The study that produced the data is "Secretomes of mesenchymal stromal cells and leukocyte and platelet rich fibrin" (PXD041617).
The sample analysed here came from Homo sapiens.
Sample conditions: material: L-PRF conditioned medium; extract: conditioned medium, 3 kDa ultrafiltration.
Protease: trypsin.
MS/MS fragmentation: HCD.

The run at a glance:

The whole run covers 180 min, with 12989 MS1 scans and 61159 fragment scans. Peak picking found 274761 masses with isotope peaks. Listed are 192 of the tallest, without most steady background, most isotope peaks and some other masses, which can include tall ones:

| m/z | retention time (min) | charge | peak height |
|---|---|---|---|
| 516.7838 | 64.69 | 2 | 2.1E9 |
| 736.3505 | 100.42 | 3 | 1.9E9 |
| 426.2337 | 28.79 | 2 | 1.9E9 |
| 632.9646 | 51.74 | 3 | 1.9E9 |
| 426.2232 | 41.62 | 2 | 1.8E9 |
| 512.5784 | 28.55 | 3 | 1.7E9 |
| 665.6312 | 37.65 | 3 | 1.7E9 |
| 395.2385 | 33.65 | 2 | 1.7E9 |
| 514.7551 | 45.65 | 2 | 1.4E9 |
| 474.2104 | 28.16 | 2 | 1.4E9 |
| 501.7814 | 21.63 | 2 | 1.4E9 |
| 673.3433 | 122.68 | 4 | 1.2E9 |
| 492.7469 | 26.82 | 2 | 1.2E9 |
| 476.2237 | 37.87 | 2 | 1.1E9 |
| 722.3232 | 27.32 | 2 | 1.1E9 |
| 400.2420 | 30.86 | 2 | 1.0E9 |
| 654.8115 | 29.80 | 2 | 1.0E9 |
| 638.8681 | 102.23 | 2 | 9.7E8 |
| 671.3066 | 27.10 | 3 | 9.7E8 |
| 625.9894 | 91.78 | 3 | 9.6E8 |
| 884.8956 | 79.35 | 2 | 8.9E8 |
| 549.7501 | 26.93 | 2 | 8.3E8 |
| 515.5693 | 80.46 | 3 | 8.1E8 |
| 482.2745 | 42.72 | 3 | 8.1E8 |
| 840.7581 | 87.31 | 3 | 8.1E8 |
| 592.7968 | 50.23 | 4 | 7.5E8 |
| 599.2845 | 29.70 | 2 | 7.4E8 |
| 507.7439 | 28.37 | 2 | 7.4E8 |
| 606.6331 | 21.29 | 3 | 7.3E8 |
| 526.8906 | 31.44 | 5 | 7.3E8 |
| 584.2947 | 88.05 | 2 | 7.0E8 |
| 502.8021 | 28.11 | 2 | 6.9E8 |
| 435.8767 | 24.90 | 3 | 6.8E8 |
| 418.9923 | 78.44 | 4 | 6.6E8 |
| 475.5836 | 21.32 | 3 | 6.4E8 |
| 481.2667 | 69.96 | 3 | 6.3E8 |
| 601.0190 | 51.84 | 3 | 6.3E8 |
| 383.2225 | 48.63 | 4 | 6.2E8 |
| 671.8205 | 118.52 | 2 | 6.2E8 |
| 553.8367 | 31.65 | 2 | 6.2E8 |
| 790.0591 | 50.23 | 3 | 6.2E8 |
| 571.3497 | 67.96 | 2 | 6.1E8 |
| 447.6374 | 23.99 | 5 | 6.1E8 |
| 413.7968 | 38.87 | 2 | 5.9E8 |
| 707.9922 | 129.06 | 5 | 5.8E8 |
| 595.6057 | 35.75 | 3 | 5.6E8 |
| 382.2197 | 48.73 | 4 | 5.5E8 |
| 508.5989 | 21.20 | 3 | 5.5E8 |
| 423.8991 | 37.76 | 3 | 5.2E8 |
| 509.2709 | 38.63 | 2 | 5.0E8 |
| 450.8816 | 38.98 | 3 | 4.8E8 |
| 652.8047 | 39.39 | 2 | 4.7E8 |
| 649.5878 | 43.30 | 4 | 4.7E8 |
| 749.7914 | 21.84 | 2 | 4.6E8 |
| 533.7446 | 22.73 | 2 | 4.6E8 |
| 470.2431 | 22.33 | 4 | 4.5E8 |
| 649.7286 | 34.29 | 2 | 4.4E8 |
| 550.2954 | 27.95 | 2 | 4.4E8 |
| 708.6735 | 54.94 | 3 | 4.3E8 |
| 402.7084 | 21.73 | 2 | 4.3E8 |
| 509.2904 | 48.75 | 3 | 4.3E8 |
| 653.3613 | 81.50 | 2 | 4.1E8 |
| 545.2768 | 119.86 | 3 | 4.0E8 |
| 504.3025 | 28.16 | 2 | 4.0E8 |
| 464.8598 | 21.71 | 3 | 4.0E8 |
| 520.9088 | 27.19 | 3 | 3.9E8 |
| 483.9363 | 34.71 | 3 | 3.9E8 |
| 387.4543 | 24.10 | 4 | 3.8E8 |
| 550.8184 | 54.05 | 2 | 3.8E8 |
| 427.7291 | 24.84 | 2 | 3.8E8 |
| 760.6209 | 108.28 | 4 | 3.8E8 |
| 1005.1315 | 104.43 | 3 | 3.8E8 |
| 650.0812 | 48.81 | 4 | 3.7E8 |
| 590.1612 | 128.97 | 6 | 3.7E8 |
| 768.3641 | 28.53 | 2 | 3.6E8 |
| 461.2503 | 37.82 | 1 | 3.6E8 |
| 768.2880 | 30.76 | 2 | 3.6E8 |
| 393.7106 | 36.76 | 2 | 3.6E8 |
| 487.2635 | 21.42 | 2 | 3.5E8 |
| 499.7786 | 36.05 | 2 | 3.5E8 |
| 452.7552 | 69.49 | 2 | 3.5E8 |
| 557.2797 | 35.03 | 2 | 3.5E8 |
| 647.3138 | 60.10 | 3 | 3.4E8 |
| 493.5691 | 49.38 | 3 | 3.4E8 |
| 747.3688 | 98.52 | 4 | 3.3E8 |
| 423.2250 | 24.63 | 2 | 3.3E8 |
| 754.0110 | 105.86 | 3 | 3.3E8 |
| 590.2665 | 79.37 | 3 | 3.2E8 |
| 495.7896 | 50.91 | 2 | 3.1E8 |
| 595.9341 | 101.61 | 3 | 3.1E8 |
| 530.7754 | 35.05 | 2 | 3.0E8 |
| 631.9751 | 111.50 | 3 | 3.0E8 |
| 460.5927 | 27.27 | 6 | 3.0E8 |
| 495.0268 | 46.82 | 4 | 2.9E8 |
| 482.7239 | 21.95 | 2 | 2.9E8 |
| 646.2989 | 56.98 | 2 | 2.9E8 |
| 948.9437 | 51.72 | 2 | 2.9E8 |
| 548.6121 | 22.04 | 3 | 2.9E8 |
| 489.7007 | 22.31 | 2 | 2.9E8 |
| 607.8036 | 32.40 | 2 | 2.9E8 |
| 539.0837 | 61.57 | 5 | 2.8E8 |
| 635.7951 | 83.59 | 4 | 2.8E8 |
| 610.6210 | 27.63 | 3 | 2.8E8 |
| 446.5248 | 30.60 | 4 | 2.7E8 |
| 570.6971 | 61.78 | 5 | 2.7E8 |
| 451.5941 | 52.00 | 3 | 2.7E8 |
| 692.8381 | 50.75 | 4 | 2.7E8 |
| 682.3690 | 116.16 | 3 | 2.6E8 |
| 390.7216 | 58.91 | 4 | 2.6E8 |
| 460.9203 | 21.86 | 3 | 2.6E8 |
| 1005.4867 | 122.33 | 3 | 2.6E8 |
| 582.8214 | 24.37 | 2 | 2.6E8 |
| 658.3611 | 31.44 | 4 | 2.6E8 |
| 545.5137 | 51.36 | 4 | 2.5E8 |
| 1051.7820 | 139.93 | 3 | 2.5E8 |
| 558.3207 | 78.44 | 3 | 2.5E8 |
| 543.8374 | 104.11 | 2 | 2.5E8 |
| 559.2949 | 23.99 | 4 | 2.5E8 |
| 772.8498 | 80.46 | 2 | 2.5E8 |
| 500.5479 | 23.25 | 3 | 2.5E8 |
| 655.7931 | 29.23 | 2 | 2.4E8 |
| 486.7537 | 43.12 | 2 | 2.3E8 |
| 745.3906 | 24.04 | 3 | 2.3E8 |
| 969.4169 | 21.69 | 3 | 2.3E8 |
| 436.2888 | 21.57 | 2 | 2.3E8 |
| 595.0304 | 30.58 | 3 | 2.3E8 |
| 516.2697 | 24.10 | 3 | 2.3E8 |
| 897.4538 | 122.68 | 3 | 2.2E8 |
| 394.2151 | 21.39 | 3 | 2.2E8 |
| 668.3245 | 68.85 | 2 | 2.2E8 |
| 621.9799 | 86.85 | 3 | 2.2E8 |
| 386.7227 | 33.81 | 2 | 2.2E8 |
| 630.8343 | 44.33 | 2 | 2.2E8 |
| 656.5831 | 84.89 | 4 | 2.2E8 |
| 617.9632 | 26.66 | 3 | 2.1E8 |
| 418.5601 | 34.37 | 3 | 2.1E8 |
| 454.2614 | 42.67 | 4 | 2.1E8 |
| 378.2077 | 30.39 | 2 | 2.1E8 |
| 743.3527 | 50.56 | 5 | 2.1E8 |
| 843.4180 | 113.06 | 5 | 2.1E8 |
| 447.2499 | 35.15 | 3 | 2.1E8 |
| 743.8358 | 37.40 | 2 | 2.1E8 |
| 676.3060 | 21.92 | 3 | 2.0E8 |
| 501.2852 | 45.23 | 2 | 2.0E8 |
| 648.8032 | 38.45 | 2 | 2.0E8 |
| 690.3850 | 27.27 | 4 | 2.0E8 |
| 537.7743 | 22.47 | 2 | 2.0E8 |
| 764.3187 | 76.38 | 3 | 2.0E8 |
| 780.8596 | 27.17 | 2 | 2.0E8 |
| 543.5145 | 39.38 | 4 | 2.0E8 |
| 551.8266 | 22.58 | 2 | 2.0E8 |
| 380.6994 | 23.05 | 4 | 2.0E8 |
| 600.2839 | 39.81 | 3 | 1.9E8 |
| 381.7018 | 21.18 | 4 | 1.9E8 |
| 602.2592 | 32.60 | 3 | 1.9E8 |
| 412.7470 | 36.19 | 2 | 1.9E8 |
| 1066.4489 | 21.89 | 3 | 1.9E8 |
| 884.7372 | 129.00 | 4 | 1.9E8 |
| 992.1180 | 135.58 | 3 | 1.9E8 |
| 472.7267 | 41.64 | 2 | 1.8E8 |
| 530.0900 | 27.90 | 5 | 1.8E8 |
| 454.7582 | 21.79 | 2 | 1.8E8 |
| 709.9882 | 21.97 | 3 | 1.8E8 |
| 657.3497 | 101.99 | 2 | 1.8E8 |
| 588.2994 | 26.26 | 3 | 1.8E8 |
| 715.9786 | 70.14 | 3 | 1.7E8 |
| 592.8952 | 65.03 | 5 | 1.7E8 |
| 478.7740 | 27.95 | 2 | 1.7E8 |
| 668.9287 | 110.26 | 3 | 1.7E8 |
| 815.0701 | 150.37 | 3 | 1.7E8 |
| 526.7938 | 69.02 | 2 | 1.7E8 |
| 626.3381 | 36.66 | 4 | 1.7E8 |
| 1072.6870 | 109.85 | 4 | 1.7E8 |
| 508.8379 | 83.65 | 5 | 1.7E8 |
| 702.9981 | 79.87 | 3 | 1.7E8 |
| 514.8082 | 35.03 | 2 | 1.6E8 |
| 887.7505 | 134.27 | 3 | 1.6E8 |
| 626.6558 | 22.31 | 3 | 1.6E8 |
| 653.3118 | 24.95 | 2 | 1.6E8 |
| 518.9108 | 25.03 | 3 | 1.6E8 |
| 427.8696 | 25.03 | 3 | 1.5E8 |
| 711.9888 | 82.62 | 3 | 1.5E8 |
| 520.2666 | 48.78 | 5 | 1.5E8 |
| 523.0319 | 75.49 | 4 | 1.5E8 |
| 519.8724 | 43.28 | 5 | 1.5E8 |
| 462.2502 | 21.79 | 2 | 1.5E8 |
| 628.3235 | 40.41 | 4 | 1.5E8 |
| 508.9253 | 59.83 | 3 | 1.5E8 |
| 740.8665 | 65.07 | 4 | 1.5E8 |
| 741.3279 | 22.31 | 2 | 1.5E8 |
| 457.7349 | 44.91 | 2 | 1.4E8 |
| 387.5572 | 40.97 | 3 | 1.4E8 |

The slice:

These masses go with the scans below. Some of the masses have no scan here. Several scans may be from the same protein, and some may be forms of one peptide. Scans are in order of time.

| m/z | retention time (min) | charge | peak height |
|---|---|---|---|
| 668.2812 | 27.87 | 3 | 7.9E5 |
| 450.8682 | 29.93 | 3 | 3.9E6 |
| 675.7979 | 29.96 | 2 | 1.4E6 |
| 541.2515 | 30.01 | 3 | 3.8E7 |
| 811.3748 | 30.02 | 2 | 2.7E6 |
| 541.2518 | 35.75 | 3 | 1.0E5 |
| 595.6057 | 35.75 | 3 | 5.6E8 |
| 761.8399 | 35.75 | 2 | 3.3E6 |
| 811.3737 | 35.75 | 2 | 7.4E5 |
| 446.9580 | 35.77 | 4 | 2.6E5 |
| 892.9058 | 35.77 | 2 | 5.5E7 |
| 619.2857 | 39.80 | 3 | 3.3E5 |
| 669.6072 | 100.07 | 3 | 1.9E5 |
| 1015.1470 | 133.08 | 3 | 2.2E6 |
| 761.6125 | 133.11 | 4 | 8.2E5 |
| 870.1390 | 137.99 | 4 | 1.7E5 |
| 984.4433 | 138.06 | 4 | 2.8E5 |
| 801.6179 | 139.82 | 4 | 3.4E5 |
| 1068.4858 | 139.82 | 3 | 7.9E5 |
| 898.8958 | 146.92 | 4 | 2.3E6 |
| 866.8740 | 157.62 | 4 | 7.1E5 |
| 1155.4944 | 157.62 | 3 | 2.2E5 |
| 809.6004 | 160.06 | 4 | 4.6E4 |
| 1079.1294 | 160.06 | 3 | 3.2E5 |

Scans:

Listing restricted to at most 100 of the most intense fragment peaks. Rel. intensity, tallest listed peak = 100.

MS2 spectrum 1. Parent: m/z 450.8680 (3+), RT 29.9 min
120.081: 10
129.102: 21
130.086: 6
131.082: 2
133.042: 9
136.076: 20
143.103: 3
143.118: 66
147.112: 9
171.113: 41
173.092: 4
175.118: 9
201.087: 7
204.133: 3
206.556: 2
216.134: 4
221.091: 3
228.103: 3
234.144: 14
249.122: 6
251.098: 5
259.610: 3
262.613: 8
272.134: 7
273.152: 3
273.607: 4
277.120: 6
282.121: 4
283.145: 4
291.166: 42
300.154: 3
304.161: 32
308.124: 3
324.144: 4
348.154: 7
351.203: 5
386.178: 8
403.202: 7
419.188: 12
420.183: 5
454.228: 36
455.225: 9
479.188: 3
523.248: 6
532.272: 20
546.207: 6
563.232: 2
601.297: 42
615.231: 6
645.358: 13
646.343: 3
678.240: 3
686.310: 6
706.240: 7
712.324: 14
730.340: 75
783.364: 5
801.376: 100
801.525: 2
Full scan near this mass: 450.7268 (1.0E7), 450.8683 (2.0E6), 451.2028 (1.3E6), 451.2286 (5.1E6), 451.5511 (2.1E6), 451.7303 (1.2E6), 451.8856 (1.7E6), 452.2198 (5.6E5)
Fragment matches: y2 at 304.16 | y4 at 532.27 | y5 at 645.36 | y3 at 419.19 | immonium C(cam) at 133.04 | y1 at 175.12 | b3 at 386.18 | y6(2+) at 403.20 | b5 at 706.24 | b2 at 272.13 | b4 at 546.21 | b4(2+) at 273.61 | a5 at 678.24
Best candidate: RDNC[Carbamidomethyl]C[Carbamidomethyl]ILDER
P(correct): 0.99

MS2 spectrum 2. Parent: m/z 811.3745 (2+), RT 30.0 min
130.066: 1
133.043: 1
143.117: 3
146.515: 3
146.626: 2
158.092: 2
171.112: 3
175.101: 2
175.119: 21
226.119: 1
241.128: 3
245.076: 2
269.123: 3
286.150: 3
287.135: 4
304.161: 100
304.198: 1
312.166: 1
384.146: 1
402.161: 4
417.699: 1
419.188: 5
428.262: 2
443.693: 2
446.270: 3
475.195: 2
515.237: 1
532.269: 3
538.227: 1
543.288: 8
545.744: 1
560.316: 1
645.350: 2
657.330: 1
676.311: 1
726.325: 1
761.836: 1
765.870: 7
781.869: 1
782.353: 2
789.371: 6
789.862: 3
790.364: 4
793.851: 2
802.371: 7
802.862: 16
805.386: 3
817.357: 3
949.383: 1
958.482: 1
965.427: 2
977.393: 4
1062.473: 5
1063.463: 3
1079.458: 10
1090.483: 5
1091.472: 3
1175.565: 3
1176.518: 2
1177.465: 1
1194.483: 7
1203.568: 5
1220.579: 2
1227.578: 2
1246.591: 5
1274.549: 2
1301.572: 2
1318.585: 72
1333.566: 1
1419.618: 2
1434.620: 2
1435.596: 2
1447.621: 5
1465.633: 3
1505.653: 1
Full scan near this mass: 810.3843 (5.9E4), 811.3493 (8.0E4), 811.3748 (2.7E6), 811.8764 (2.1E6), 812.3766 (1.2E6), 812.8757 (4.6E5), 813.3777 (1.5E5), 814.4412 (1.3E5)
Compared with scan 1, the neutral mass is about 271.15 Da heavier. Recurring here: scan 1's y1, y2, y3, y4 and y5. Shifted by that mass: scan 1's b2 to 543.29 (b5 here), b3 to 657.33 (b6 here), b4 to 817.36 (b7 here), b5 to 977.39 (b8 here).
Fragment matches: y2 at 304.16 | b11 at 1318.59 | y1 at 175.12 | precursor-NH3(2+) at 802.86 | y8 at 1079.46 | b5 at 543.29 | y9 at 1194.48 | precursor-H2O(2+) at 802.37 | a7 at 789.37 | b12 at 1447.62 | b9 at 1090.48 | y3 at 419.19 | a9 at 1062.47 | b10 at 1203.57 | b8 at 977.39 | y2-NH3 at 287.14 | y3-NH3 at 402.16 | b2 at 171.11 | y4 at 532.27 | a2 at 143.12 | a10 at 1175.57 | y2-H2O at 286.15 | y6 at 805.39 | b7 at 817.36 | y11-NH3 at 1434.62 | y7 at 965.43 | b4 at 428.26 | int DE at 245.08 | y1-NH3 at 158.09 | b11-NH3 at 1301.57 | y5 at 645.35 | y11(2+) at 726.33 | b6 at 657.33 | y12-NH3 at 1505.65 | y9-NH3 at 1177.47 | y10-NH3 at 1333.57 | immonium C(cam) at 133.04 | b9(2+) at 545.74 | y4-NH3 at 515.24 | y12(2+) at 761.84
Best candidate: VATRDNC[Carbamidomethyl]C[Carbamidomethyl]ILDER
P(correct): 0.99

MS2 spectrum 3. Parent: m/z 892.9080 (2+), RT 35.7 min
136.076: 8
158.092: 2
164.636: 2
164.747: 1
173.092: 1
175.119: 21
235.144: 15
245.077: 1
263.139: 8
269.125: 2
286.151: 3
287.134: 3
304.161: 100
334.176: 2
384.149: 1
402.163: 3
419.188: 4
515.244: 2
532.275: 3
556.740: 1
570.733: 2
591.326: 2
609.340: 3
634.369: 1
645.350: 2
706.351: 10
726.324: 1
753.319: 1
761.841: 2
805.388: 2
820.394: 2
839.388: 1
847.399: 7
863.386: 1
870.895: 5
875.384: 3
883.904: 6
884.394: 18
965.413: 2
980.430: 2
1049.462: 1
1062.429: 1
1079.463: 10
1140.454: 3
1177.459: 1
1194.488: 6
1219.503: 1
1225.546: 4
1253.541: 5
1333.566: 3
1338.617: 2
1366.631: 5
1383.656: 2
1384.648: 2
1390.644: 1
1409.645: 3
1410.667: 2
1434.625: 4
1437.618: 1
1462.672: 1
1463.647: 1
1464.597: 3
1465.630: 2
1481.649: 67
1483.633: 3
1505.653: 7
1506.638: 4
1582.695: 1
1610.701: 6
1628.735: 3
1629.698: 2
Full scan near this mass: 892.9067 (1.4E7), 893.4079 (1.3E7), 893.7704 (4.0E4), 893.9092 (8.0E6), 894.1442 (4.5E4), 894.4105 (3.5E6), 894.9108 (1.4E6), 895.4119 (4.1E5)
Relative to scan 2, the neutral mass is about 163.07 Da heavier. Shared peaks include scan 2's y4, y5, y6, y7, y8, y9, y11(2+) and y12(2+). Moved by the same mass: scan 2's b2 to 334.18 (b3 here), b4 to 591.33 (b5 here), b5 to 706.35 (b6 here), b6 to 820.39 (b7 here), b7 to 980.43 (b8 here).
Fragment matches: y2 at 304.16 | b12 at 1481.65 | y1 at 175.12 | precursor-NH3(2+) at 884.39 | a2 at 235.14 | b6 at 706.35 | y8 at 1079.46 | immonium Y at 136.08 | b2 at 263.14 | y12-NH3 at 1505.65 | y9 at 1194.49 | precursor-H2O(2+) at 883.90 | b13 at 1610.70 | b11 at 1366.63 | b10 at 1253.54 | a10 at 1225.55 | y3 at 419.19 | y11-NH3 at 1434.63 | y2-NH3 at 287.13 | y4 at 532.28 | y10-NH3 at 1333.57 | b9 at 1140.45 | y2-H2O at 286.15 | y3-NH3 at 402.16 | y6 at 805.39 | y7 at 965.41 | b5 at 591.33 | y1-NH3 at 158.09 | b3 at 334.18 | y5 at 645.35 | b7 at 820.39 | b9(2+) at 570.73 | b8 at 980.43 | y4-NH3 at 515.24 | y12(2+) at 761.84 | y8-NH3 at 1062.43 | y9-NH3 at 1177.46 | a13 at 1582.70 | y12-NH3(2+) at 753.32 | int DE at 245.08 | int AT at 173.09 | b12-H2O at 1463.65 | y11(2+) at 726.32
Best candidate: YVATRDNC[Carbamidomethyl]C[Carbamidomethyl]ILDER
P(correct): 0.99

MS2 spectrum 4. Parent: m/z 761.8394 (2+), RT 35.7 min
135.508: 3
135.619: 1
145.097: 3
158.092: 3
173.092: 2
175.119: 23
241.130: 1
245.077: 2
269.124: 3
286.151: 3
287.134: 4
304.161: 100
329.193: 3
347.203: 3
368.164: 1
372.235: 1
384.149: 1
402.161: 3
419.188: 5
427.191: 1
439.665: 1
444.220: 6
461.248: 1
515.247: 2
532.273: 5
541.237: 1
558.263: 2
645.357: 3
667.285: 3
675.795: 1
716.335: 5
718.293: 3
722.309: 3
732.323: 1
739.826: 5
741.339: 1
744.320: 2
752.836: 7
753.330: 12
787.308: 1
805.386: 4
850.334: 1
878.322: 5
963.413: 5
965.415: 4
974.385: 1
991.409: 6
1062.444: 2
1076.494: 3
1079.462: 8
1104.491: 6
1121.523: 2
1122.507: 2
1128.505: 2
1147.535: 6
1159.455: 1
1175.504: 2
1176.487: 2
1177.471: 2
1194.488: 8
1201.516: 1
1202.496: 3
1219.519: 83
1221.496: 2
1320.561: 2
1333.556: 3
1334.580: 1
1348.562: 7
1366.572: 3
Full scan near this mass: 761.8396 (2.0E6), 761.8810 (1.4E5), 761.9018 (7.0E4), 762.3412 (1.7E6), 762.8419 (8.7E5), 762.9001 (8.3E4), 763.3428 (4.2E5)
Compared with scan 2, this peptide measures about 99.07 Da lighter. Shared peaks include scan 2's y2, y3, y4, y5, y6, y7, y8 and y9. Moved by the same mass: that scan's b4 to 329.19 (b3 here), b5 to 444.22 (b4 here), b6 to 558.26 (b5 here), b7 to 718.29 (b6 here), b8 to 878.32 (b7 here).
Fragment matches: y2 at 304.16 | b10 at 1219.52 | y1 at 175.12 | precursor-NH3(2+) at 753.33 | y9 at 1194.49 | y8 at 1079.46 | precursor-H2O(2+) at 752.84 | b11 at 1348.56 | b8 at 991.41 | b4 at 444.22 | b9 at 1104.49 | y3 at 419.19 | y4 at 532.27 | a8 at 963.41 | b7 at 878.32 | y7 at 965.42 | y6 at 805.39 | y2-NH3 at 287.13 | b3 at 329.19 | a9 at 1076.49 | y10-NH3(2+) at 667.29 | y3-NH3 at 402.16 | y2-H2O at 286.15 | y1-NH3 at 158.09 | y5 at 645.36 | y10-NH3 at 1333.56 | a2 at 145.10 | b10-NH3 at 1202.50 | b6 at 718.29 | b2 at 173.09 | y4-NH3 at 515.25 | a11 at 1320.56 | b5 at 558.26 | int DE at 245.08 | y10(2+) at 675.80 | b10-H2O at 1201.52 | b7(2+) at 439.67 | a7 at 850.33 | b5-NH3 at 541.24 | b4-NH3 at 427.19 | b8-NH3 at 974.39
Best candidate: ATRDNC[Carbamidomethyl]C[Carbamidomethyl]ILDER
P(correct): 0.99

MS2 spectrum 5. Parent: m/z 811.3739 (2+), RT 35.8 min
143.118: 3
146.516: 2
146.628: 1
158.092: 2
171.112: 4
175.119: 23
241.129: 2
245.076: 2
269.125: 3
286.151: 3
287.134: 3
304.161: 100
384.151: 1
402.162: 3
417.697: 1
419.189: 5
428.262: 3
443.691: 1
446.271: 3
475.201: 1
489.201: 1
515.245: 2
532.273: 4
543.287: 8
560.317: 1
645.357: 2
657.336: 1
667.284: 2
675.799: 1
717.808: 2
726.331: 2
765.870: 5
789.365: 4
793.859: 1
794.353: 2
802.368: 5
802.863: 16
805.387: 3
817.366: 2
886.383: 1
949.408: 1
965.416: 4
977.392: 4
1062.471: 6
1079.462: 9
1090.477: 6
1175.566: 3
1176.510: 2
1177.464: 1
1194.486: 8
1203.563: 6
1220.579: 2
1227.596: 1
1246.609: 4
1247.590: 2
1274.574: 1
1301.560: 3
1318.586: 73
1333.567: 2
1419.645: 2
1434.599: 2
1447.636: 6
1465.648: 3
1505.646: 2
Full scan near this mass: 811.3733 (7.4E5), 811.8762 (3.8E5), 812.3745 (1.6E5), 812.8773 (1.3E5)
The same precursor as scan 2, but 6 min later. Recurring here: scan 2's y2, y3, y4, y5, y6, y7, y8 and y9.
Fragment matches: y2 at 304.16 | b11 at 1318.59 | y1 at 175.12 | precursor-NH3(2+) at 802.86 | y8 at 1079.46 | y9 at 1194.49 | b5 at 543.29 | b12 at 1447.64 | b10 at 1203.56 | b9 at 1090.48 | y3 at 419.19 | precursor-H2O(2+) at 802.37 | a7 at 789.37 | b8 at 977.39 | y4 at 532.27 | b2 at 171.11 | y7 at 965.42 | y2-NH3 at 287.13 | y6 at 805.39 | a2 at 143.12 | y3-NH3 at 402.16 | b11-NH3 at 1301.56 | y2-H2O at 286.15 | a10 at 1175.57 | b4 at 428.26 | y11-NH3 at 1434.60 | y1-NH3 at 158.09 | y5 at 645.36 | b7 at 817.37 | y10-NH3 at 1333.57 | y10-NH3(2+) at 667.28 | y4-NH3 at 515.25 | int DE at 245.08 | y11-NH3(2+) at 717.81 | a12 at 1419.65 | y12-NH3 at 1505.65 | b6 at 657.34 | b8(2+) at 489.20 | y9-NH3 at 1177.46 | y10(2+) at 675.80
Best candidate: VATRDNC[Carbamidomethyl]C[Carbamidomethyl]ILDER
P(correct): 0.99

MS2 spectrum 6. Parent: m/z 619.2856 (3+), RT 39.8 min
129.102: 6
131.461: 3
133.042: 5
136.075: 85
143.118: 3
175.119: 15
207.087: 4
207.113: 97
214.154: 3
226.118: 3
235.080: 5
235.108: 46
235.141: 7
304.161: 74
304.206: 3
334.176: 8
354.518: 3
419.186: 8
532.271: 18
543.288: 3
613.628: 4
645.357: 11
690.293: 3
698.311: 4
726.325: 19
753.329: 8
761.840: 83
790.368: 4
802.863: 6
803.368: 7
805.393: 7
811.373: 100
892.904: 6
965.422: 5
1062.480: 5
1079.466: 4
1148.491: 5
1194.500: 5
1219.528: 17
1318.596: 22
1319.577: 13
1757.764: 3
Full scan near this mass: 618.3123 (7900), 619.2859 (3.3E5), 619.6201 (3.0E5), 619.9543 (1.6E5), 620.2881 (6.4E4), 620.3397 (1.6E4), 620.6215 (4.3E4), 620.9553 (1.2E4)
Against scan 3, the neutral mass is about 71.03 Da heavier. Recurring here: that scan's y4, y5, y6, y7, y8, y9, y11(2+) and y12(2+). Shifted by that mass: that scan's b2 to 334.18 (b3 here).
Fragment matches: y13(2+) at 811.37 | a2 at 207.11 | immonium Y at 136.08 | y12(2+) at 761.84 | y2 at 304.16 | b2 at 235.11 | y11(2+) at 726.33 | y4 at 532.27 | y1 at 175.12 | y5 at 645.36 | b3 at 334.18 | y12-NH3(2+) at 753.33 | y3 at 419.19 | y6 at 805.39 | y13-NH3(2+)+i at 803.37 | y14(2+) at 892.90 | y13-NH3(2+) at 802.86 | y9 at 1194.50 | y7 at 965.42 | immonium C(cam) at 133.04 | y8 at 1079.47
Best candidate: AYVATRDNC[Carbamidomethyl]C[Carbamidomethyl]ILDER
P(correct): 0.99

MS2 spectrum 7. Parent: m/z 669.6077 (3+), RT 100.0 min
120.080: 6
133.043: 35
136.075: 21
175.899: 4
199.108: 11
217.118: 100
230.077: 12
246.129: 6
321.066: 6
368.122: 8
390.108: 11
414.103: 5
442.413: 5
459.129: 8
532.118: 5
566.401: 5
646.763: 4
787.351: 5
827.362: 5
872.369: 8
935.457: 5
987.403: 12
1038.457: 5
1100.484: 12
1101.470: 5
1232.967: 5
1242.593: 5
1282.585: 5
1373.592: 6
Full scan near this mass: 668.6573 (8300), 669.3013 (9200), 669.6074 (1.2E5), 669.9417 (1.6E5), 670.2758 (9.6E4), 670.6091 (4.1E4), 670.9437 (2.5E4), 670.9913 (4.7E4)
Fragment matches: y2 at 217.12 | immonium C(cam) at 133.04 | immonium Y at 136.08 | b2 at 230.08 | y2-H2O at 199.11 | b3 at 390.11 | immonium F at 120.08 | b4-H2O at 532.12
Best candidate: DNC[Carbamidomethyl]C[Carbamidomethyl]ILDERFGSYC[Carbamidomethyl]PT
P(correct): 0.60

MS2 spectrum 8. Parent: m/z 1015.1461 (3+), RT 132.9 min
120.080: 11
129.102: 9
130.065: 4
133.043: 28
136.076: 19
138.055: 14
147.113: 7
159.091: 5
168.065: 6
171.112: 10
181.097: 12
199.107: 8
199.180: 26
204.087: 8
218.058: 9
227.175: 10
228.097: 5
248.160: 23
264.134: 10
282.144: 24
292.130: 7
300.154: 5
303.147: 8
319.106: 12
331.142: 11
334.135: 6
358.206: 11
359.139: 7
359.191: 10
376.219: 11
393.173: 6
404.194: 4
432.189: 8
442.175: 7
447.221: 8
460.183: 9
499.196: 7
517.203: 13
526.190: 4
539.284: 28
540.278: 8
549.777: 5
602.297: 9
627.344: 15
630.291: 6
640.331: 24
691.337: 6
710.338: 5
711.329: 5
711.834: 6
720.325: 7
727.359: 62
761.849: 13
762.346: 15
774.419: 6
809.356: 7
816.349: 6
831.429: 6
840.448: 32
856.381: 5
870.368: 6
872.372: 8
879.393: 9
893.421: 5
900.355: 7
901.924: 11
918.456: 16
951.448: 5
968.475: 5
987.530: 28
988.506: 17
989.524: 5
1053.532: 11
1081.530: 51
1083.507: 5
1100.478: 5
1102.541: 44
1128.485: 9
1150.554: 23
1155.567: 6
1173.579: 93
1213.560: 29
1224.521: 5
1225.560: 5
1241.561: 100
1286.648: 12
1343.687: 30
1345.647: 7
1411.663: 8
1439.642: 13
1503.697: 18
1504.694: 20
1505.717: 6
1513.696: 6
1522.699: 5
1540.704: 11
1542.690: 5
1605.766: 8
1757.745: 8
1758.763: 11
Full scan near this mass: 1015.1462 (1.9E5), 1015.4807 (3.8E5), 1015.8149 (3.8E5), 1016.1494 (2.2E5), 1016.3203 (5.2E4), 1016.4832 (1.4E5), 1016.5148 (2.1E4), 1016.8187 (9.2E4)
Fragment matches: b10 at 1241.56 | y10 at 1173.58 | y6 at 727.36 | b9 at 1081.53 | y9 at 1102.54 | y7 at 840.45 | y12 at 1343.69 | a10 at 1213.56 | y4 at 539.28 | y8 at 987.53 | immonium C(cam) at 133.04 | a2 at 199.18 | int PTT-H2O at 282.14 | y5 at 640.33 | y2 at 248.16 | y13+i at 1504.69 | immonium Y at 136.08 | y13 at 1503.70 | b8 at 918.46 | b13-NH3(2+) at 762.35 | b5 at 627.34 | b13-H2O(2+) at 761.85 | b12 at 1439.64 | int PTTC[Carbamidomethyl]G at 517.20 | int TC[Carbamidomethyl]G at 319.11 | y11 at 1286.65 | int PT-H2O at 181.10 | immonium F at 120.08 | y3-H2O at 358.21 | y3 at 376.22 | b15+i at 1758.76 | int C[Carbamidomethyl]GI at 331.14 | y16(2+) at 901.92 | b13 at 1540.70 | a9 at 1053.53 | b2 at 227.18 | int YQ-CO at 264.13 | y3-NH3 at 359.19 | int GI at 171.11 | int C[Carbamidomethyl]G at 218.06 | b15(2+) at 879.39 | y1-H2O at 129.10 | int C[Carbamidomethyl]PTT at 460.18 | int IADF at 447.22 | int TC[Carbamidomethyl]GI at 432.19 | int PT at 199.11 | b15 at 1757.75 | a12 at 1411.66 | b12(2+) at 720.33 | int C[Carbamidomethyl]PT at 359.14 | int YQ at 292.13 | y1 at 147.11 | int PTTC[Carbamidomethyl]GI at 630.29 | b7 at 831.43 | b6 at 774.42 | y10-H2O at 1155.57 | b15-H2O(2+) at 870.37 | b12-NH3(2+) at 711.83 | int TYQ at 393.17 | int PTT at 300.15 | b13-H2O at 1522.70 | y6-NH3 at 710.34 | y16-NH3(2+) at 893.42 | b10-NH3 at 1224.52 | b12-H2O(2+) at 711.33
Best candidate: ILDERFGSYC[Carbamidomethyl]PTTC[Carbamidomethyl]GIADFLSTYQTK
P(correct): 0.99

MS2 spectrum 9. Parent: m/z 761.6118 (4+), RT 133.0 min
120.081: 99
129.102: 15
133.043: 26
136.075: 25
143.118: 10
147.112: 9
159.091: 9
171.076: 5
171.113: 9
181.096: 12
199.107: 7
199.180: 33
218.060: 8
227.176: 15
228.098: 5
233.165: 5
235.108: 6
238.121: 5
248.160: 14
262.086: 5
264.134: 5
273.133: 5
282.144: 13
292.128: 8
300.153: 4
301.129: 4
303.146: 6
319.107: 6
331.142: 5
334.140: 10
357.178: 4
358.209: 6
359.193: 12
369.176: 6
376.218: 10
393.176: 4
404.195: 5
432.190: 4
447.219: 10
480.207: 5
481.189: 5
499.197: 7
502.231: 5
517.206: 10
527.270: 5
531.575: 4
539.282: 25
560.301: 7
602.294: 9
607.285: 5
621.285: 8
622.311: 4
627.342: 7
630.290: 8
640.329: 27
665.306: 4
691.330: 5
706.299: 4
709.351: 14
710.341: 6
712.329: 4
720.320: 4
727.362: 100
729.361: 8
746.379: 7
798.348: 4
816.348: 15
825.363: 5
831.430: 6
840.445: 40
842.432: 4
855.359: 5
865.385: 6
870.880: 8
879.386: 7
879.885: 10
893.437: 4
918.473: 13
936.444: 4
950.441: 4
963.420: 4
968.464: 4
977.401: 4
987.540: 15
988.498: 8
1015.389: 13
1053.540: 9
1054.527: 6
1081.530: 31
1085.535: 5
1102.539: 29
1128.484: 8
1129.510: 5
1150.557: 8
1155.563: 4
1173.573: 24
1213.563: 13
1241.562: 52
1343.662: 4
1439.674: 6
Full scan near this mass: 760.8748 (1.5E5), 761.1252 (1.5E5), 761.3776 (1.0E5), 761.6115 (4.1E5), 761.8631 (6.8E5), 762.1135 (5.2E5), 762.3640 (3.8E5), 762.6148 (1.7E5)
The same neutral mass as scan 8, at another charge and at about the same time. The peaks in common include that scan's y2, y3, y4, y5, y6, y7, y9 and y10.
Fragment matches: y6 at 727.36 | immonium F at 120.08 | b10 at 1241.56 | y7 at 840.45 | a2 at 199.18 | b9 at 1081.53 | y9 at 1102.54 | y5 at 640.33 | immonium C(cam) at 133.04 | immonium Y at 136.08 | y4 at 539.28 | y10 at 1173.57 | b2 at 227.18 | y1-H2O at 129.10 | y2 at 248.16 | y6-H2O at 709.35 | a10 at 1213.56 | b8 at 918.47 | int PTT-H2O at 282.14 | int PT-H2O at 181.10 | y3-NH3 at 359.19 | b15(2+)+i at 879.89 | y3 at 376.22 | int GI-CO at 143.12 | int PTTC[Carbamidomethyl]G at 517.21 | int ADF at 334.14 | a9 at 1053.54 | y1 at 147.11 | int GI at 171.11 | b15-NH3(2+) at 870.88 | b10(2+) at 621.29 | int PTTC[Carbamidomethyl]GI at 630.29 | int YQ at 292.13 | int C[Carbamidomethyl]G at 218.06 | int PT at 199.11 | b5 at 627.34 | b15(2+) at 879.39 | b7 at 831.43 | y6-NH3 at 710.34 | y3-H2O at 358.21 | int TC[Carbamidomethyl]G at 319.11 | b12 at 1439.67 | int TC[Carbamidomethyl] at 262.09 | int STYQ at 480.21 | int C[Carbamidomethyl]GI at 331.14 | int YQ-CO at 264.13 | int GIAD at 357.18 | y10-H2O at 1155.56 | int PTT at 300.15 | int TYQ at 393.18 | int TC[Carbamidomethyl]GI at 432.19 | y5-H2O at 622.31
Best candidate: ILDERFGSYC[Carbamidomethyl]PTTC[Carbamidomethyl]GIADFLSTYQTK
P(correct): 0.99

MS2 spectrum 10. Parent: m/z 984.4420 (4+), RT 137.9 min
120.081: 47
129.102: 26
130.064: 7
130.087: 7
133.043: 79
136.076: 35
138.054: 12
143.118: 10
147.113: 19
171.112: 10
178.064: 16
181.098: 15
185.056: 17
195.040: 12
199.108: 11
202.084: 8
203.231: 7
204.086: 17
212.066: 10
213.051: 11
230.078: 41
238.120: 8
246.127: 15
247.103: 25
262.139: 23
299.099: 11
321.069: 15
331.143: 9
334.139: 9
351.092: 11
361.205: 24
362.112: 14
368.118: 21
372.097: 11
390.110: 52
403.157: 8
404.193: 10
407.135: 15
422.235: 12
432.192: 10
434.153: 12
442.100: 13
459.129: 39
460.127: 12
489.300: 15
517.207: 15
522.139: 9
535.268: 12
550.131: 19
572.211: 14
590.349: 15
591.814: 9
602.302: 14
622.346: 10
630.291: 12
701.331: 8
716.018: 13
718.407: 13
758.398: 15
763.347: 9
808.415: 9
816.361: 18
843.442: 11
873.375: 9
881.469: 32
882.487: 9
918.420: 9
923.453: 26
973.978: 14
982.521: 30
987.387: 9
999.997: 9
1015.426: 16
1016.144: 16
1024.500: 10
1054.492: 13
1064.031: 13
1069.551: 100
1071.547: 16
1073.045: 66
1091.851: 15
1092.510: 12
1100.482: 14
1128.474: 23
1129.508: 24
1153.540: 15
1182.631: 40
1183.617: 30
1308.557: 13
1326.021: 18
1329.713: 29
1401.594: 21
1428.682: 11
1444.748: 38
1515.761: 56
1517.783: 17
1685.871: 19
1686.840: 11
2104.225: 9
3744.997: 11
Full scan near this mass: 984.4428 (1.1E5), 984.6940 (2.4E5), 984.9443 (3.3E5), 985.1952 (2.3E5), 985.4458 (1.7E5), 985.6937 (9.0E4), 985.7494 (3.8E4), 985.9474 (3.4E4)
Fragment matches: y9 at 1069.55 | immonium C(cam) at 133.04 | y19(2+) at 1073.05 | y13 at 1515.76 | b3 at 390.11 | immonium F at 120.08 | b2 at 230.08 | y10 at 1182.63 | y12 at 1444.75 | immonium Y at 136.08 | y7 at 881.47 | y8 at 982.52 | y11 at 1329.71 | y16(2+) at 923.45 | y1-H2O at 129.10 | y3 at 361.21 | y2 at 262.14 | y1 at 147.11 | y15 at 1685.87 | b4 at 550.13 | int PT-H2O at 181.10 | y13(2+) at 758.40 | y5 at 590.35 | int C[Carbamidomethyl]C[Carbamidomethyl] at 321.07 | y4 at 489.30 | int PTTC[Carbamidomethyl]G at 517.21 | y17(2+) at 973.98 | a3 at 362.11 | y6 at 718.41 | y19-H2O(2+) at 1064.03 | int C[Carbamidomethyl]C[Carbamidomethyl]I at 434.15 | int PTTC[Carbamidomethyl]GI at 630.29 | b2-NH3 at 213.05 | int PT at 199.11 | b3-H2O at 372.10 | y15(2+) at 843.44 | int GI at 171.11 | int GI-CO at 143.12 | b2-H2O at 212.07 | int TC[Carbamidomethyl]GI at 432.19 | y18(2+) at 1024.50 | int ADF at 334.14 | a4 at 522.14 | int C[Carbamidomethyl]GI at 331.14 | y10(2+) at 591.81 | a2 at 202.08 | y1-NH3 at 130.09
Best candidate: DNC[Carbamidomethyl]C[Carbamidomethyl]ILDERFGSYC[Carbamidomethyl]PTTC[Carbamidomethyl]GIADFLSTYQTKVDK
P(correct): 0.99

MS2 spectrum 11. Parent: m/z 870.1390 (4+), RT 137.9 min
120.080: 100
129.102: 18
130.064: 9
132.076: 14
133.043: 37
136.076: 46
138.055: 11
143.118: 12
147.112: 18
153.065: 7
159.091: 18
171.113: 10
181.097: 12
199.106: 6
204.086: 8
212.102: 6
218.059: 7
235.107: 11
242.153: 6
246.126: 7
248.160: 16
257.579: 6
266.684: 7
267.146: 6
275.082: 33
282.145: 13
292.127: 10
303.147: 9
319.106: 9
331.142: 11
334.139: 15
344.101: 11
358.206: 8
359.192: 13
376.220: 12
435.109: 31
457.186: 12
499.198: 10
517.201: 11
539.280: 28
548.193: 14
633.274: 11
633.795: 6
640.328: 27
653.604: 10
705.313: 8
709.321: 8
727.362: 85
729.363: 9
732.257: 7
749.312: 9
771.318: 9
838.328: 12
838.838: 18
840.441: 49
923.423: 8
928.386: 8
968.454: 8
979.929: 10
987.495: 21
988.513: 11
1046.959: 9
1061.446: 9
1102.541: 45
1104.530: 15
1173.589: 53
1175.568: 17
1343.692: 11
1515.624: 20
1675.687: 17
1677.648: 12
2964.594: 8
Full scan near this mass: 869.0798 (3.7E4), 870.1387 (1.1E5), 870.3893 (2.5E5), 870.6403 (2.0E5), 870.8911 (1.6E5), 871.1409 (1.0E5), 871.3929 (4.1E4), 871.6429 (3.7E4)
Against scan 9, this peptide measures about 434.11 Da heavier. Recurring here: scan 9's y2, y3, y4, y5, y6, y7, y9 and y10. Moved by the same mass, divided by the ion's charge: scan 9's b5 to 1061.45 (b8 here), b9 to 1515.62 (b12 here), b10 to 1675.69 (b13 here), b10(2+) to 838.33 (b13(2+) here).
Fragment matches: immonium F at 120.08 | y6 at 727.36 | y10 at 1173.59 | y7 at 840.44 | immonium Y at 136.08 | y9 at 1102.54 | immonium C(cam) at 133.04 | b2 at 275.08 | b3 at 435.11 | y4 at 539.28 | y5 at 640.33 | b12 at 1515.62 | y1-H2O at 129.10 | y1 at 147.11 | b13 at 1675.69 | y2 at 248.16 | int ADF at 334.14 | b4 at 548.19 | y3-NH3 at 359.19 | y3 at 376.22 | int GI-CO at 143.12 | b13(2+) at 838.33 | int PT-H2O at 181.10 | b10(2+) at 633.27 | y12 at 1343.69 | int C[Carbamidomethyl]GI at 331.14 | int GI at 171.11 | int YQ at 292.13 | b8 at 1061.45 | b12-H2O(2+) at 749.31 | int TC[Carbamidomethyl]G at 319.11 | b15-H2O(2+) at 928.39 | y3-H2O at 358.21 | int C[Carbamidomethyl]G at 218.06 | int PT at 199.11
Best candidate: NC[Carbamidomethyl]C[Carbamidomethyl]ILDERFGSYC[Carbamidomethyl]PTTC[Carbamidomethyl]GIADFLSTYQTK
P(correct): 0.99

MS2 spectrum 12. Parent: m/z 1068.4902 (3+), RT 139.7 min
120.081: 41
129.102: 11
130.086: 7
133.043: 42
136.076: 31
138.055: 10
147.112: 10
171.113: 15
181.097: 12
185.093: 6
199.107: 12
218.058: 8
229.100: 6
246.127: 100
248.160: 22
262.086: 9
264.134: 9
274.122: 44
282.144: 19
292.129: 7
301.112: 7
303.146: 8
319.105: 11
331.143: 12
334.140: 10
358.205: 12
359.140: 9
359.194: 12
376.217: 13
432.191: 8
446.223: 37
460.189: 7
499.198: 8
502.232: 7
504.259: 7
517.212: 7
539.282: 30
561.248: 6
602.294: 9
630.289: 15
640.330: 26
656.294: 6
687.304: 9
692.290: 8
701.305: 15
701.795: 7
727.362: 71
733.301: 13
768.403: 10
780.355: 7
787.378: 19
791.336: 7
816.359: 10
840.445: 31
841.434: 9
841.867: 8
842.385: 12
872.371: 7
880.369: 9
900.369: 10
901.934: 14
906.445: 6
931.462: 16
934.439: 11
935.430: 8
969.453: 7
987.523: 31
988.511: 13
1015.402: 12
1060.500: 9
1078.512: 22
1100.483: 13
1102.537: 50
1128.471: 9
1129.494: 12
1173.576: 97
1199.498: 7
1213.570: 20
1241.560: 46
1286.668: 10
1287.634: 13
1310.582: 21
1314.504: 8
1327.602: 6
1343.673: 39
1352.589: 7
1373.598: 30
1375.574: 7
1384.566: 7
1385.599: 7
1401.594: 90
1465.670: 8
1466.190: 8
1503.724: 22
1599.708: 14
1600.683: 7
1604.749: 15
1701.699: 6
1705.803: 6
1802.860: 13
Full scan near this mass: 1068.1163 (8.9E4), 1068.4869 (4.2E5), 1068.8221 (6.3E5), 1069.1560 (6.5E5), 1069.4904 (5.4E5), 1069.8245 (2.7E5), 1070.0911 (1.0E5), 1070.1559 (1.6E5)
Relative to scan 9, the neutral mass is about 160.03 Da heavier. Shared peaks include scan 9's y2, y3, y4, y5, y6, y7, y9 and y10. Shifted by that mass, divided by the ion's charge: that scan's b5 to 787.38 (b6 here), b8 to 1078.51 (b9 here), b9 to 1241.56 (b10 here), b10 to 1401.59 (b11 here), b10(2+) to 701.31 (b11(2+) here).
Fragment matches: a2 at 246.13 | y10 at 1173.58 | b11 at 1401.59 | y6 at 727.36 | y9 at 1102.54 | b10 at 1241.56 | b2 at 274.12 | a1 at 133.04 | immonium F at 120.08 | y12 at 1343.67 | immonium Y at 136.08 | y8 at 987.52 | y7 at 840.45 | a11 at 1373.60 | y4 at 539.28 | y5 at 640.33 | y13 at 1503.72 | y2 at 248.16 | b9 at 1078.51 | a10 at 1213.57 | b6 at 787.38 | b11(2+) at 701.31 | int PTTC[Carbamidomethyl]GI at 630.29 | y14 at 1604.75 | int GI at 171.11 | y16(2+) at 901.93 | b13 at 1599.71 | y3 at 376.22 | y16 at 1802.86 | int PT-H2O at 181.10 | y3-NH3 at 359.19 | int PT at 199.11 | int C[Carbamidomethyl]GI at 331.14 | y3-H2O at 358.21 | b7 at 934.44 | y1-H2O at 129.10 | int TC[Carbamidomethyl]G at 319.11 | y11 at 1286.67 | int ADF at 334.14 | y1 at 147.11 | int C[Carbamidomethyl]PT at 359.14 | int YQ-CO at 264.13 | b9-H2O at 1060.50 | int TC[Carbamidomethyl] at 262.09 | int TC[Carbamidomethyl]GI at 432.19 | b11-H2O(2+) at 692.29 | y25(2+) at 1465.67 | b14-H2O(2+) at 841.87 | int C[Carbamidomethyl]G at 218.06 | b11-NH3 at 1384.57 | int YQ at 292.13 | y1-NH3 at 130.09 | int C[Carbamidomethyl]PTT at 460.19 | b4 at 502.23 | b13-H2O(2+) at 791.34 | y15 at 1705.80 | a7 at 906.45
Best candidate: C[Carbamidomethyl]ILDERFGSYC[Carbamidomethyl]PTTC[Carbamidomethyl]GIADFLSTYQTK
P(correct): 0.99

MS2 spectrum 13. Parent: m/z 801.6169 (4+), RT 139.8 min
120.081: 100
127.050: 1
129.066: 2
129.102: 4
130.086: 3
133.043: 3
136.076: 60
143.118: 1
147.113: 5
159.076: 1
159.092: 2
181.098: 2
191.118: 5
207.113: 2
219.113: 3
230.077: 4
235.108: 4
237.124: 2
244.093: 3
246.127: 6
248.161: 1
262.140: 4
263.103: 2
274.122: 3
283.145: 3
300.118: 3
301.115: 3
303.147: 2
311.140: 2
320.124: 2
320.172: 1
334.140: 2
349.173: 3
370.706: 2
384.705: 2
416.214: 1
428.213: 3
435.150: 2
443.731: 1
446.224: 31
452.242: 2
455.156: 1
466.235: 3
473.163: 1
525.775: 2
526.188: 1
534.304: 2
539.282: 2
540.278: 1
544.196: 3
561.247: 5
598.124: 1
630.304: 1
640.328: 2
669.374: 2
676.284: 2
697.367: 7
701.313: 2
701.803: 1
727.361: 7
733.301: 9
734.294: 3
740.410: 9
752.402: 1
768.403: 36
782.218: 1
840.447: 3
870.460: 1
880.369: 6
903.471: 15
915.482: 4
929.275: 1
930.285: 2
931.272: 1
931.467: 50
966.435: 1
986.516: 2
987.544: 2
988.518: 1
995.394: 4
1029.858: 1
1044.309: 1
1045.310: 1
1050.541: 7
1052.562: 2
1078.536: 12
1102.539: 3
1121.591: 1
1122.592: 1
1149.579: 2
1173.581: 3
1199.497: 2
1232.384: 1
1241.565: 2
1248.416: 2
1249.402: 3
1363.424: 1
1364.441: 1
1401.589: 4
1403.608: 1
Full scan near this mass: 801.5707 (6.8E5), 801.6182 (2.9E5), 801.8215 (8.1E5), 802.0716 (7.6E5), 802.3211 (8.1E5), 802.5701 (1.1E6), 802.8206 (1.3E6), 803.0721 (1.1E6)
The same neutral mass as scan 12, at another charge and at about the same time. Recurring here: that scan's y1, y2, y4, y5, y6, y7, y9 and y10.
Fragment matches: immonium F at 120.08 | immonium Y at 136.08 | y6 at 727.36 | a2 at 246.13 | y1 at 147.11 | y1-H2O at 129.10 | b11 at 1401.59 | b2 at 274.12 | y7 at 840.45 | y10 at 1173.58 | a1 at 133.04 | y1-NH3 at 130.09 | y9 at 1102.54 | b10 at 1241.57 | y4 at 539.28 | y5 at 640.33 | int ADF at 334.14 | y2 at 248.16
Best candidate: C[Carbamidomethyl]ILDERFGSYC[Carbamidomethyl]PTTC[Carbamidomethyl]GIADFLSTYQTK
P(correct): 0.90

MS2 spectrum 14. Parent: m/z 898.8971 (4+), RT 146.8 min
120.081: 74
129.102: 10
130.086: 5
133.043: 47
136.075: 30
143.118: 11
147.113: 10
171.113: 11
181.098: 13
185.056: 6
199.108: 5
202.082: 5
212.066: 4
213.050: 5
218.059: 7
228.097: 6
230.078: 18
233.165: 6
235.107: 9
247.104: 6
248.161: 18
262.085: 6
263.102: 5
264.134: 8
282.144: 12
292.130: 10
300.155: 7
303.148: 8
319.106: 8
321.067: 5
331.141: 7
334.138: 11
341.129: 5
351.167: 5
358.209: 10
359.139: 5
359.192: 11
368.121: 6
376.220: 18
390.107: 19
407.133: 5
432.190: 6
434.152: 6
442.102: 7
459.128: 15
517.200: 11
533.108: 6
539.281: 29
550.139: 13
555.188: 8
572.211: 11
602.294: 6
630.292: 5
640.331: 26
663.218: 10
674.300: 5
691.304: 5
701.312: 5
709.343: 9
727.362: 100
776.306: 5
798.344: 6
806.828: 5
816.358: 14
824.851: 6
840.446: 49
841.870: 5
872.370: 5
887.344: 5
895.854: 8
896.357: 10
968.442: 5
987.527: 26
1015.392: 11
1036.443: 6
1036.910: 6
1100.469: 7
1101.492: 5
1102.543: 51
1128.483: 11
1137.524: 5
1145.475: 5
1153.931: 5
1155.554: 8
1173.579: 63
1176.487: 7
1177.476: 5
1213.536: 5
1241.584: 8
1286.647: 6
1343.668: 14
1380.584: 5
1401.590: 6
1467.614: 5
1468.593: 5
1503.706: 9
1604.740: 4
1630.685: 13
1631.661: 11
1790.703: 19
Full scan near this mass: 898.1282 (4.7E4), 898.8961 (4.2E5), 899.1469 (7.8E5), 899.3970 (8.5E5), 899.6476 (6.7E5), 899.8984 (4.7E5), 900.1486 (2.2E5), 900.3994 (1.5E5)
Against scan 11, this peptide measures about 115.03 Da heavier. Shared peaks include that scan's y3, y4, y5, y6, y7, y9, y10 and y12. Moved by the same mass: scan 11's b2 to 390.11 (b3 here), b3 to 550.14 (b4 here), b4 to 663.22 (b5 here), b8 to 1176.49 (b9 here), b12 to 1630.69 (b13 here).
Fragment matches: y6 at 727.36 | immonium F at 120.08 | y10 at 1173.58 | y9 at 1102.54 | y7 at 840.45 | immonium C(cam) at 133.04 | immonium Y at 136.08 | y4 at 539.28 | y8 at 987.53 | y5 at 640.33 | b14 at 1790.70 | b3 at 390.11 | y3 at 376.22 | y2 at 248.16 | b2 at 230.08 | y12 at 1343.67 | b4 at 550.14 | b13 at 1630.69 | int PT-H2O at 181.10 | int PTT-H2O at 282.14 | int GI-CO at 143.12 | int ADF at 334.14 | int GI at 171.11 | y3-NH3 at 359.19 | y3-H2O at 358.21 | y1 at 147.11 | b14(2+)+i at 896.36 | int YQ at 292.13 | y1-H2O at 129.10 | b5 at 663.22 | int DF-CO at 235.11 | y6-H2O at 709.34 | y13 at 1503.71 | y10-H2O at 1155.55 | int YQ-CO at 264.13 | b14(2+) at 895.85 | int TC[Carbamidomethyl]G at 319.11 | int C[Carbamidomethyl]G at 218.06 | int C[Carbamidomethyl]GI at 331.14 | b9 at 1176.49 | int PTT at 300.16 | int TC[Carbamidomethyl]GI at 432.19 | y11 at 1286.65 | int TC[Carbamidomethyl] at 262.09 | b17-NH3(2+) at 1036.91 | int C[Carbamidomethyl]C[Carbamidomethyl]I at 434.15 | b4-NH3 at 533.11 | b2-NH3 at 213.05 | b25-NH3(2+) at 1468.59 | b6 at 776.31 | int C[Carbamidomethyl]C[Carbamidomethyl] at 321.07 | b12 at 1467.61 | b11 at 1380.58 | a2 at 202.08 | int PT at 199.11 | y1-NH3 at 130.09 | int PTTC[Carbamidomethyl]GI at 630.29 | b13-H2O(2+) at 806.83 | b19(2+) at 1153.93 | b14-NH3(2+) at 887.34 | int C[Carbamidomethyl]PT-H2O at 341.13 | int DF at 263.10 | int C[Carbamidomethyl]PT at 359.14 | y14 at 1604.74 | b2-H2O at 212.07
Best candidate: DNC[Carbamidomethyl]C[Carbamidomethyl]ILDERFGSYC[Carbamidomethyl]PTTC[Carbamidomethyl]GIADFLSTYQTK
P(correct): 0.99

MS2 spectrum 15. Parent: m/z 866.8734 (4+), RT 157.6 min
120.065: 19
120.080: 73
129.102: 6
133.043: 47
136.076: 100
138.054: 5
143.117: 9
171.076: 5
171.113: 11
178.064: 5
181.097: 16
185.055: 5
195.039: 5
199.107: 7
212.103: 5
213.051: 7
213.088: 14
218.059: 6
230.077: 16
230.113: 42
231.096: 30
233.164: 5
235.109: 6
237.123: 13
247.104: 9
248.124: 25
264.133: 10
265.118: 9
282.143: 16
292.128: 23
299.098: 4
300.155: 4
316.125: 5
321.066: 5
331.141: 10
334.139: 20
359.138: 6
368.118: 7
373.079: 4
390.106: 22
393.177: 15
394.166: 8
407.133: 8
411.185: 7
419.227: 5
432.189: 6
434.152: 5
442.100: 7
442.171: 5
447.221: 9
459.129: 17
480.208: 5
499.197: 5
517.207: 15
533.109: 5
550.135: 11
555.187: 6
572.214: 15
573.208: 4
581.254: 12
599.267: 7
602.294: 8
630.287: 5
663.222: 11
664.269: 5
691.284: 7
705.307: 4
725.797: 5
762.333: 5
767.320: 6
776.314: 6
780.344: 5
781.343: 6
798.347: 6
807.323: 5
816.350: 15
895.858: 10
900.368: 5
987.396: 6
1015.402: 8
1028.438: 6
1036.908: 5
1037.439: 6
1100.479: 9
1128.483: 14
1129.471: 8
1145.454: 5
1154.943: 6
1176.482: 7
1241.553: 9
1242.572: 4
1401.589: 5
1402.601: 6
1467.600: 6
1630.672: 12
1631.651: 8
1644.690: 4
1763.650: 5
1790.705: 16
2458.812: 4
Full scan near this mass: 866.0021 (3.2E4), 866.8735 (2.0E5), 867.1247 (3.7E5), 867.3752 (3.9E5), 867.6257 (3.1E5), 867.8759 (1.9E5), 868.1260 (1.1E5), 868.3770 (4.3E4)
Relative to scan 14, this peptide measures about 128.09 Da lighter. Recurring here: scan 14's b4, b5, b6, b9, b12, b13, b14 and b14(2+). Shifted by that mass: that scan's y2 to 120.07 (y1 here), y3 to 248.12 (y2 here), y4 to 411.19 (y3 here), y6 to 599.27 (y5 here).
Fragment matches: immonium Y at 136.08 | immonium F at 120.08 | immonium C(cam) at 133.04 | y2-H2O at 230.11 | y2-NH3 at 231.10 | y2 at 248.12 | int YQ at 292.13 | b3 at 390.11 | int ADF at 334.14 | y1 at 120.07 | int PT-H2O at 181.10 | int PTT-H2O at 282.14 | b2 at 230.08 | b14 at 1790.71 | int PTTC[Carbamidomethyl]G at 517.21 | y3-H2O at 393.18 | int TY-CO at 237.12 | y5-H2O at 581.25 | b13 at 1630.67 | b5 at 663.22 | b4 at 550.14 | int GI at 171.11 | int YQ-CO at 264.13 | b14(2+) at 895.86 | int C[Carbamidomethyl]GI at 331.14 | int GI-CO at 143.12 | int IADF at 447.22 | int TY at 265.12 | y3-NH3 at 394.17 | int PT at 199.11 | y3 at 411.19 | b2-NH3 at 213.05 | y5 at 599.27 | b9 at 1176.48 | b6 at 776.31 | y9-NH3 at 1028.44 | int TC[Carbamidomethyl]GI at 432.19 | b12 at 1467.60 | int C[Carbamidomethyl]G at 218.06 | int C[Carbamidomethyl]PT at 359.14 | b19-NH3(2+) at 1145.45 | int STYQ at 480.21 | b17-NH3(2+) at 1036.91 | int C[Carbamidomethyl]C[Carbamidomethyl] at 321.07 | b4-NH3 at 533.11 | int PTTC[Carbamidomethyl]GI at 630.29 | b13-NH3(2+) at 807.32 | b12-NH3(2+) at 725.80 | int C[Carbamidomethyl]C[Carbamidomethyl]I at 434.15 | b3-NH3 at 373.08 | int PTT at 300.16
Best candidate: DNC[Carbamidomethyl]C[Carbamidomethyl]ILDERFGSYC[Carbamidomethyl]PTTC[Carbamidomethyl]GIADFLSTYQT
P(correct): 0.90

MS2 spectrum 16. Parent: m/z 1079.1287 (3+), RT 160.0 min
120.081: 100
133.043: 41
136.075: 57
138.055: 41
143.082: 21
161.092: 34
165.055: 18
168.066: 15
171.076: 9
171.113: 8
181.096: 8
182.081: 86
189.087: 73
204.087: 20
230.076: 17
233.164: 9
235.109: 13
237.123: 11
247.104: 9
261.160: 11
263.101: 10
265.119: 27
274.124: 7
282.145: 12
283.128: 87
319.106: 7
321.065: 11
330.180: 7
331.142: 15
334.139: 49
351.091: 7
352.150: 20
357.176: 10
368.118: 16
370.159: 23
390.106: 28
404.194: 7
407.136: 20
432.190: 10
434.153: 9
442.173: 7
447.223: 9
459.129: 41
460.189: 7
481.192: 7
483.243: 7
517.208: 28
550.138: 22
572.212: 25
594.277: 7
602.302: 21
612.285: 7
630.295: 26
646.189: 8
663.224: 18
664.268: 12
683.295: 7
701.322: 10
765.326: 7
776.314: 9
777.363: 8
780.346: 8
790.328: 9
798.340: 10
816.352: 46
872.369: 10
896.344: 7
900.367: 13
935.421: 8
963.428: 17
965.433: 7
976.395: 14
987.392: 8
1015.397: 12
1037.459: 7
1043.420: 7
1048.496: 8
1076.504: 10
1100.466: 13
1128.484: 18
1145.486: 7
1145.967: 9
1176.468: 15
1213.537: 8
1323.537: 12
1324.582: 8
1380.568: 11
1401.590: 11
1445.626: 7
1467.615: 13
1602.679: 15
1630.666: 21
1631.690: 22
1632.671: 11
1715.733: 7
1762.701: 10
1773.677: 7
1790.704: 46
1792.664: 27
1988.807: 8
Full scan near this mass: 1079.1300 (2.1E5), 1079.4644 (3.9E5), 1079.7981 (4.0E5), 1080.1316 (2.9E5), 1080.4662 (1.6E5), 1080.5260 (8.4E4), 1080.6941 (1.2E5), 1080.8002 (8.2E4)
Against scan 15, this peptide measures about 229.10 Da lighter. Recurring here: that scan's b3, b4, b5, b6, b9, b12, b13 and b14. Moved by the same mass: scan 15's y3 to 182.08 (y1 here), y5 to 370.16 (y3 here).
Fragment matches: immonium F at 120.08 | y2 at 283.13 | y1 at 182.08 | immonium Y at 136.08 | int ADF at 334.14 | b14 at 1790.70 | immonium C(cam) at 133.04 | b3 at 390.11 | int PTTC[Carbamidomethyl]G at 517.21 | y2-H2O at 265.12 | int PTTC[Carbamidomethyl]GI at 630.30 | y3 at 370.16 | b4 at 550.14 | b13 at 1630.67 | y3-H2O at 352.15 | y10-H2O at 1128.48 | b5 at 663.22 | b2 at 230.08 | b9 at 1176.47 | int C[Carbamidomethyl]GI at 331.14 | b12 at 1467.62 | b10 at 1323.54 | b11 at 1380.57 | a14 at 1762.70 | int TC[Carbamidomethyl]GI at 432.19 | int GIAD at 357.18 | int IADF at 447.22 | int C[Carbamidomethyl]C[Carbamidomethyl]I at 434.15 | b6 at 776.31 | b5-NH3 at 646.19 | b16 at 1988.81 | y4 at 483.24 | int TC[Carbamidomethyl]G at 319.11 | int C[Carbamidomethyl]PTT at 460.19 | b14-NH3 at 1773.68
Best candidate: DNC[Carbamidomethyl]C[Carbamidomethyl]ILDERFGSYC[Carbamidomethyl]PTTC[Carbamidomethyl]GIADFLSTY
P(correct): 0.90

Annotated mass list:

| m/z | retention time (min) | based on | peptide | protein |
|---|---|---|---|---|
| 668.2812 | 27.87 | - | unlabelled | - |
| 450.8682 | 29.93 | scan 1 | RDNC[Carbamidomethyl]C[Carbamidomethyl]ILDER | FGG |
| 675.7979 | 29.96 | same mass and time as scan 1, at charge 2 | RDNC[Carbamidomethyl]C[Carbamidomethyl]ILDER | FGG |
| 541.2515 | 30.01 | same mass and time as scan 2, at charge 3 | VATRDNC[Carbamidomethyl]C[Carbamidomethyl]ILDER | FGG |
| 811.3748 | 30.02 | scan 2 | VATRDNC[Carbamidomethyl]C[Carbamidomethyl]ILDER | FGG |
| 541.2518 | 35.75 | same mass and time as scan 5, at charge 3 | VATRDNC[Carbamidomethyl]C[Carbamidomethyl]ILDER | FGG |
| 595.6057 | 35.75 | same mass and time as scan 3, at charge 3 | YVATRDNC[Carbamidomethyl]C[Carbamidomethyl]ILDER | FGG |
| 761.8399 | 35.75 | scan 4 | ATRDNC[Carbamidomethyl]C[Carbamidomethyl]ILDER | FGG |
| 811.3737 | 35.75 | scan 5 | VATRDNC[Carbamidomethyl]C[Carbamidomethyl]ILDER | FGG |
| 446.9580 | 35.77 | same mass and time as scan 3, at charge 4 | YVATRDNC[Carbamidomethyl]C[Carbamidomethyl]ILDER | FGG |
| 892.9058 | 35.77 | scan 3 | YVATRDNC[Carbamidomethyl]C[Carbamidomethyl]ILDER | FGG |
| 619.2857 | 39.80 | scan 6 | AYVATRDNC[Carbamidomethyl]C[Carbamidomethyl]ILDER | FGG |
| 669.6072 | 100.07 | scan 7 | DNC[Carbamidomethyl]C[Carbamidomethyl]ILDERFGSYC[Carbamidomethyl]PT (uncertain) | FGG, if the peptide is right |
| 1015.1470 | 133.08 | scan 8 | ILDERFGSYC[Carbamidomethyl]PTTC[Carbamidomethyl]GIADFLSTYQTK | FGG |
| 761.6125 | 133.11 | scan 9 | ILDERFGSYC[Carbamidomethyl]PTTC[Carbamidomethyl]GIADFLSTYQTK | FGG |
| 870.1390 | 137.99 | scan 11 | NC[Carbamidomethyl]C[Carbamidomethyl]ILDERFGSYC[Carbamidomethyl]PTTC[Carbamidomethyl]GIADFLSTYQTK | FGG |
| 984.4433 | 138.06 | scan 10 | DNC[Carbamidomethyl]C[Carbamidomethyl]ILDERFGSYC[Carbamidomethyl]PTTC[Carbamidomethyl]GIADFLSTYQTKVDK | FGG |
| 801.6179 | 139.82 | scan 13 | C[Carbamidomethyl]ILDERFGSYC[Carbamidomethyl]PTTC[Carbamidomethyl]GIADFLSTYQTK | FGG |
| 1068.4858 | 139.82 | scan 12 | C[Carbamidomethyl]ILDERFGSYC[Carbamidomethyl]PTTC[Carbamidomethyl]GIADFLSTYQTK | FGG |
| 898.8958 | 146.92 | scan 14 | DNC[Carbamidomethyl]C[Carbamidomethyl]ILDERFGSYC[Carbamidomethyl]PTTC[Carbamidomethyl]GIADFLSTYQTK | FGG |
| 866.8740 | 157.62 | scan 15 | DNC[Carbamidomethyl]C[Carbamidomethyl]ILDERFGSYC[Carbamidomethyl]PTTC[Carbamidomethyl]GIADFLSTYQT | FGG |
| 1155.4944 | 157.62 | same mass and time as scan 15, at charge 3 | DNC[Carbamidomethyl]C[Carbamidomethyl]ILDERFGSYC[Carbamidomethyl]PTTC[Carbamidomethyl]GIADFLSTYQT | FGG |
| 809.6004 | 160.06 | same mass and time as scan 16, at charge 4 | DNC[Carbamidomethyl]C[Carbamidomethyl]ILDERFGSYC[Carbamidomethyl]PTTC[Carbamidomethyl]GIADFLSTY | FGG |
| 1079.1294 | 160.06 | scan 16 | DNC[Carbamidomethyl]C[Carbamidomethyl]ILDERFGSYC[Carbamidomethyl]PTTC[Carbamidomethyl]GIADFLSTY | FGG |

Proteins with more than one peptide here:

- Scans 1, 2, 3, 4, 5, 6, 8, 9, 10, 11, 12, 13, 14, 15 and 16: 12 peptides of Fibrinogen gamma chain (FGG, P02679). These scans cover residues 26-64 of its 453 residues. Scan 7 may belong here too.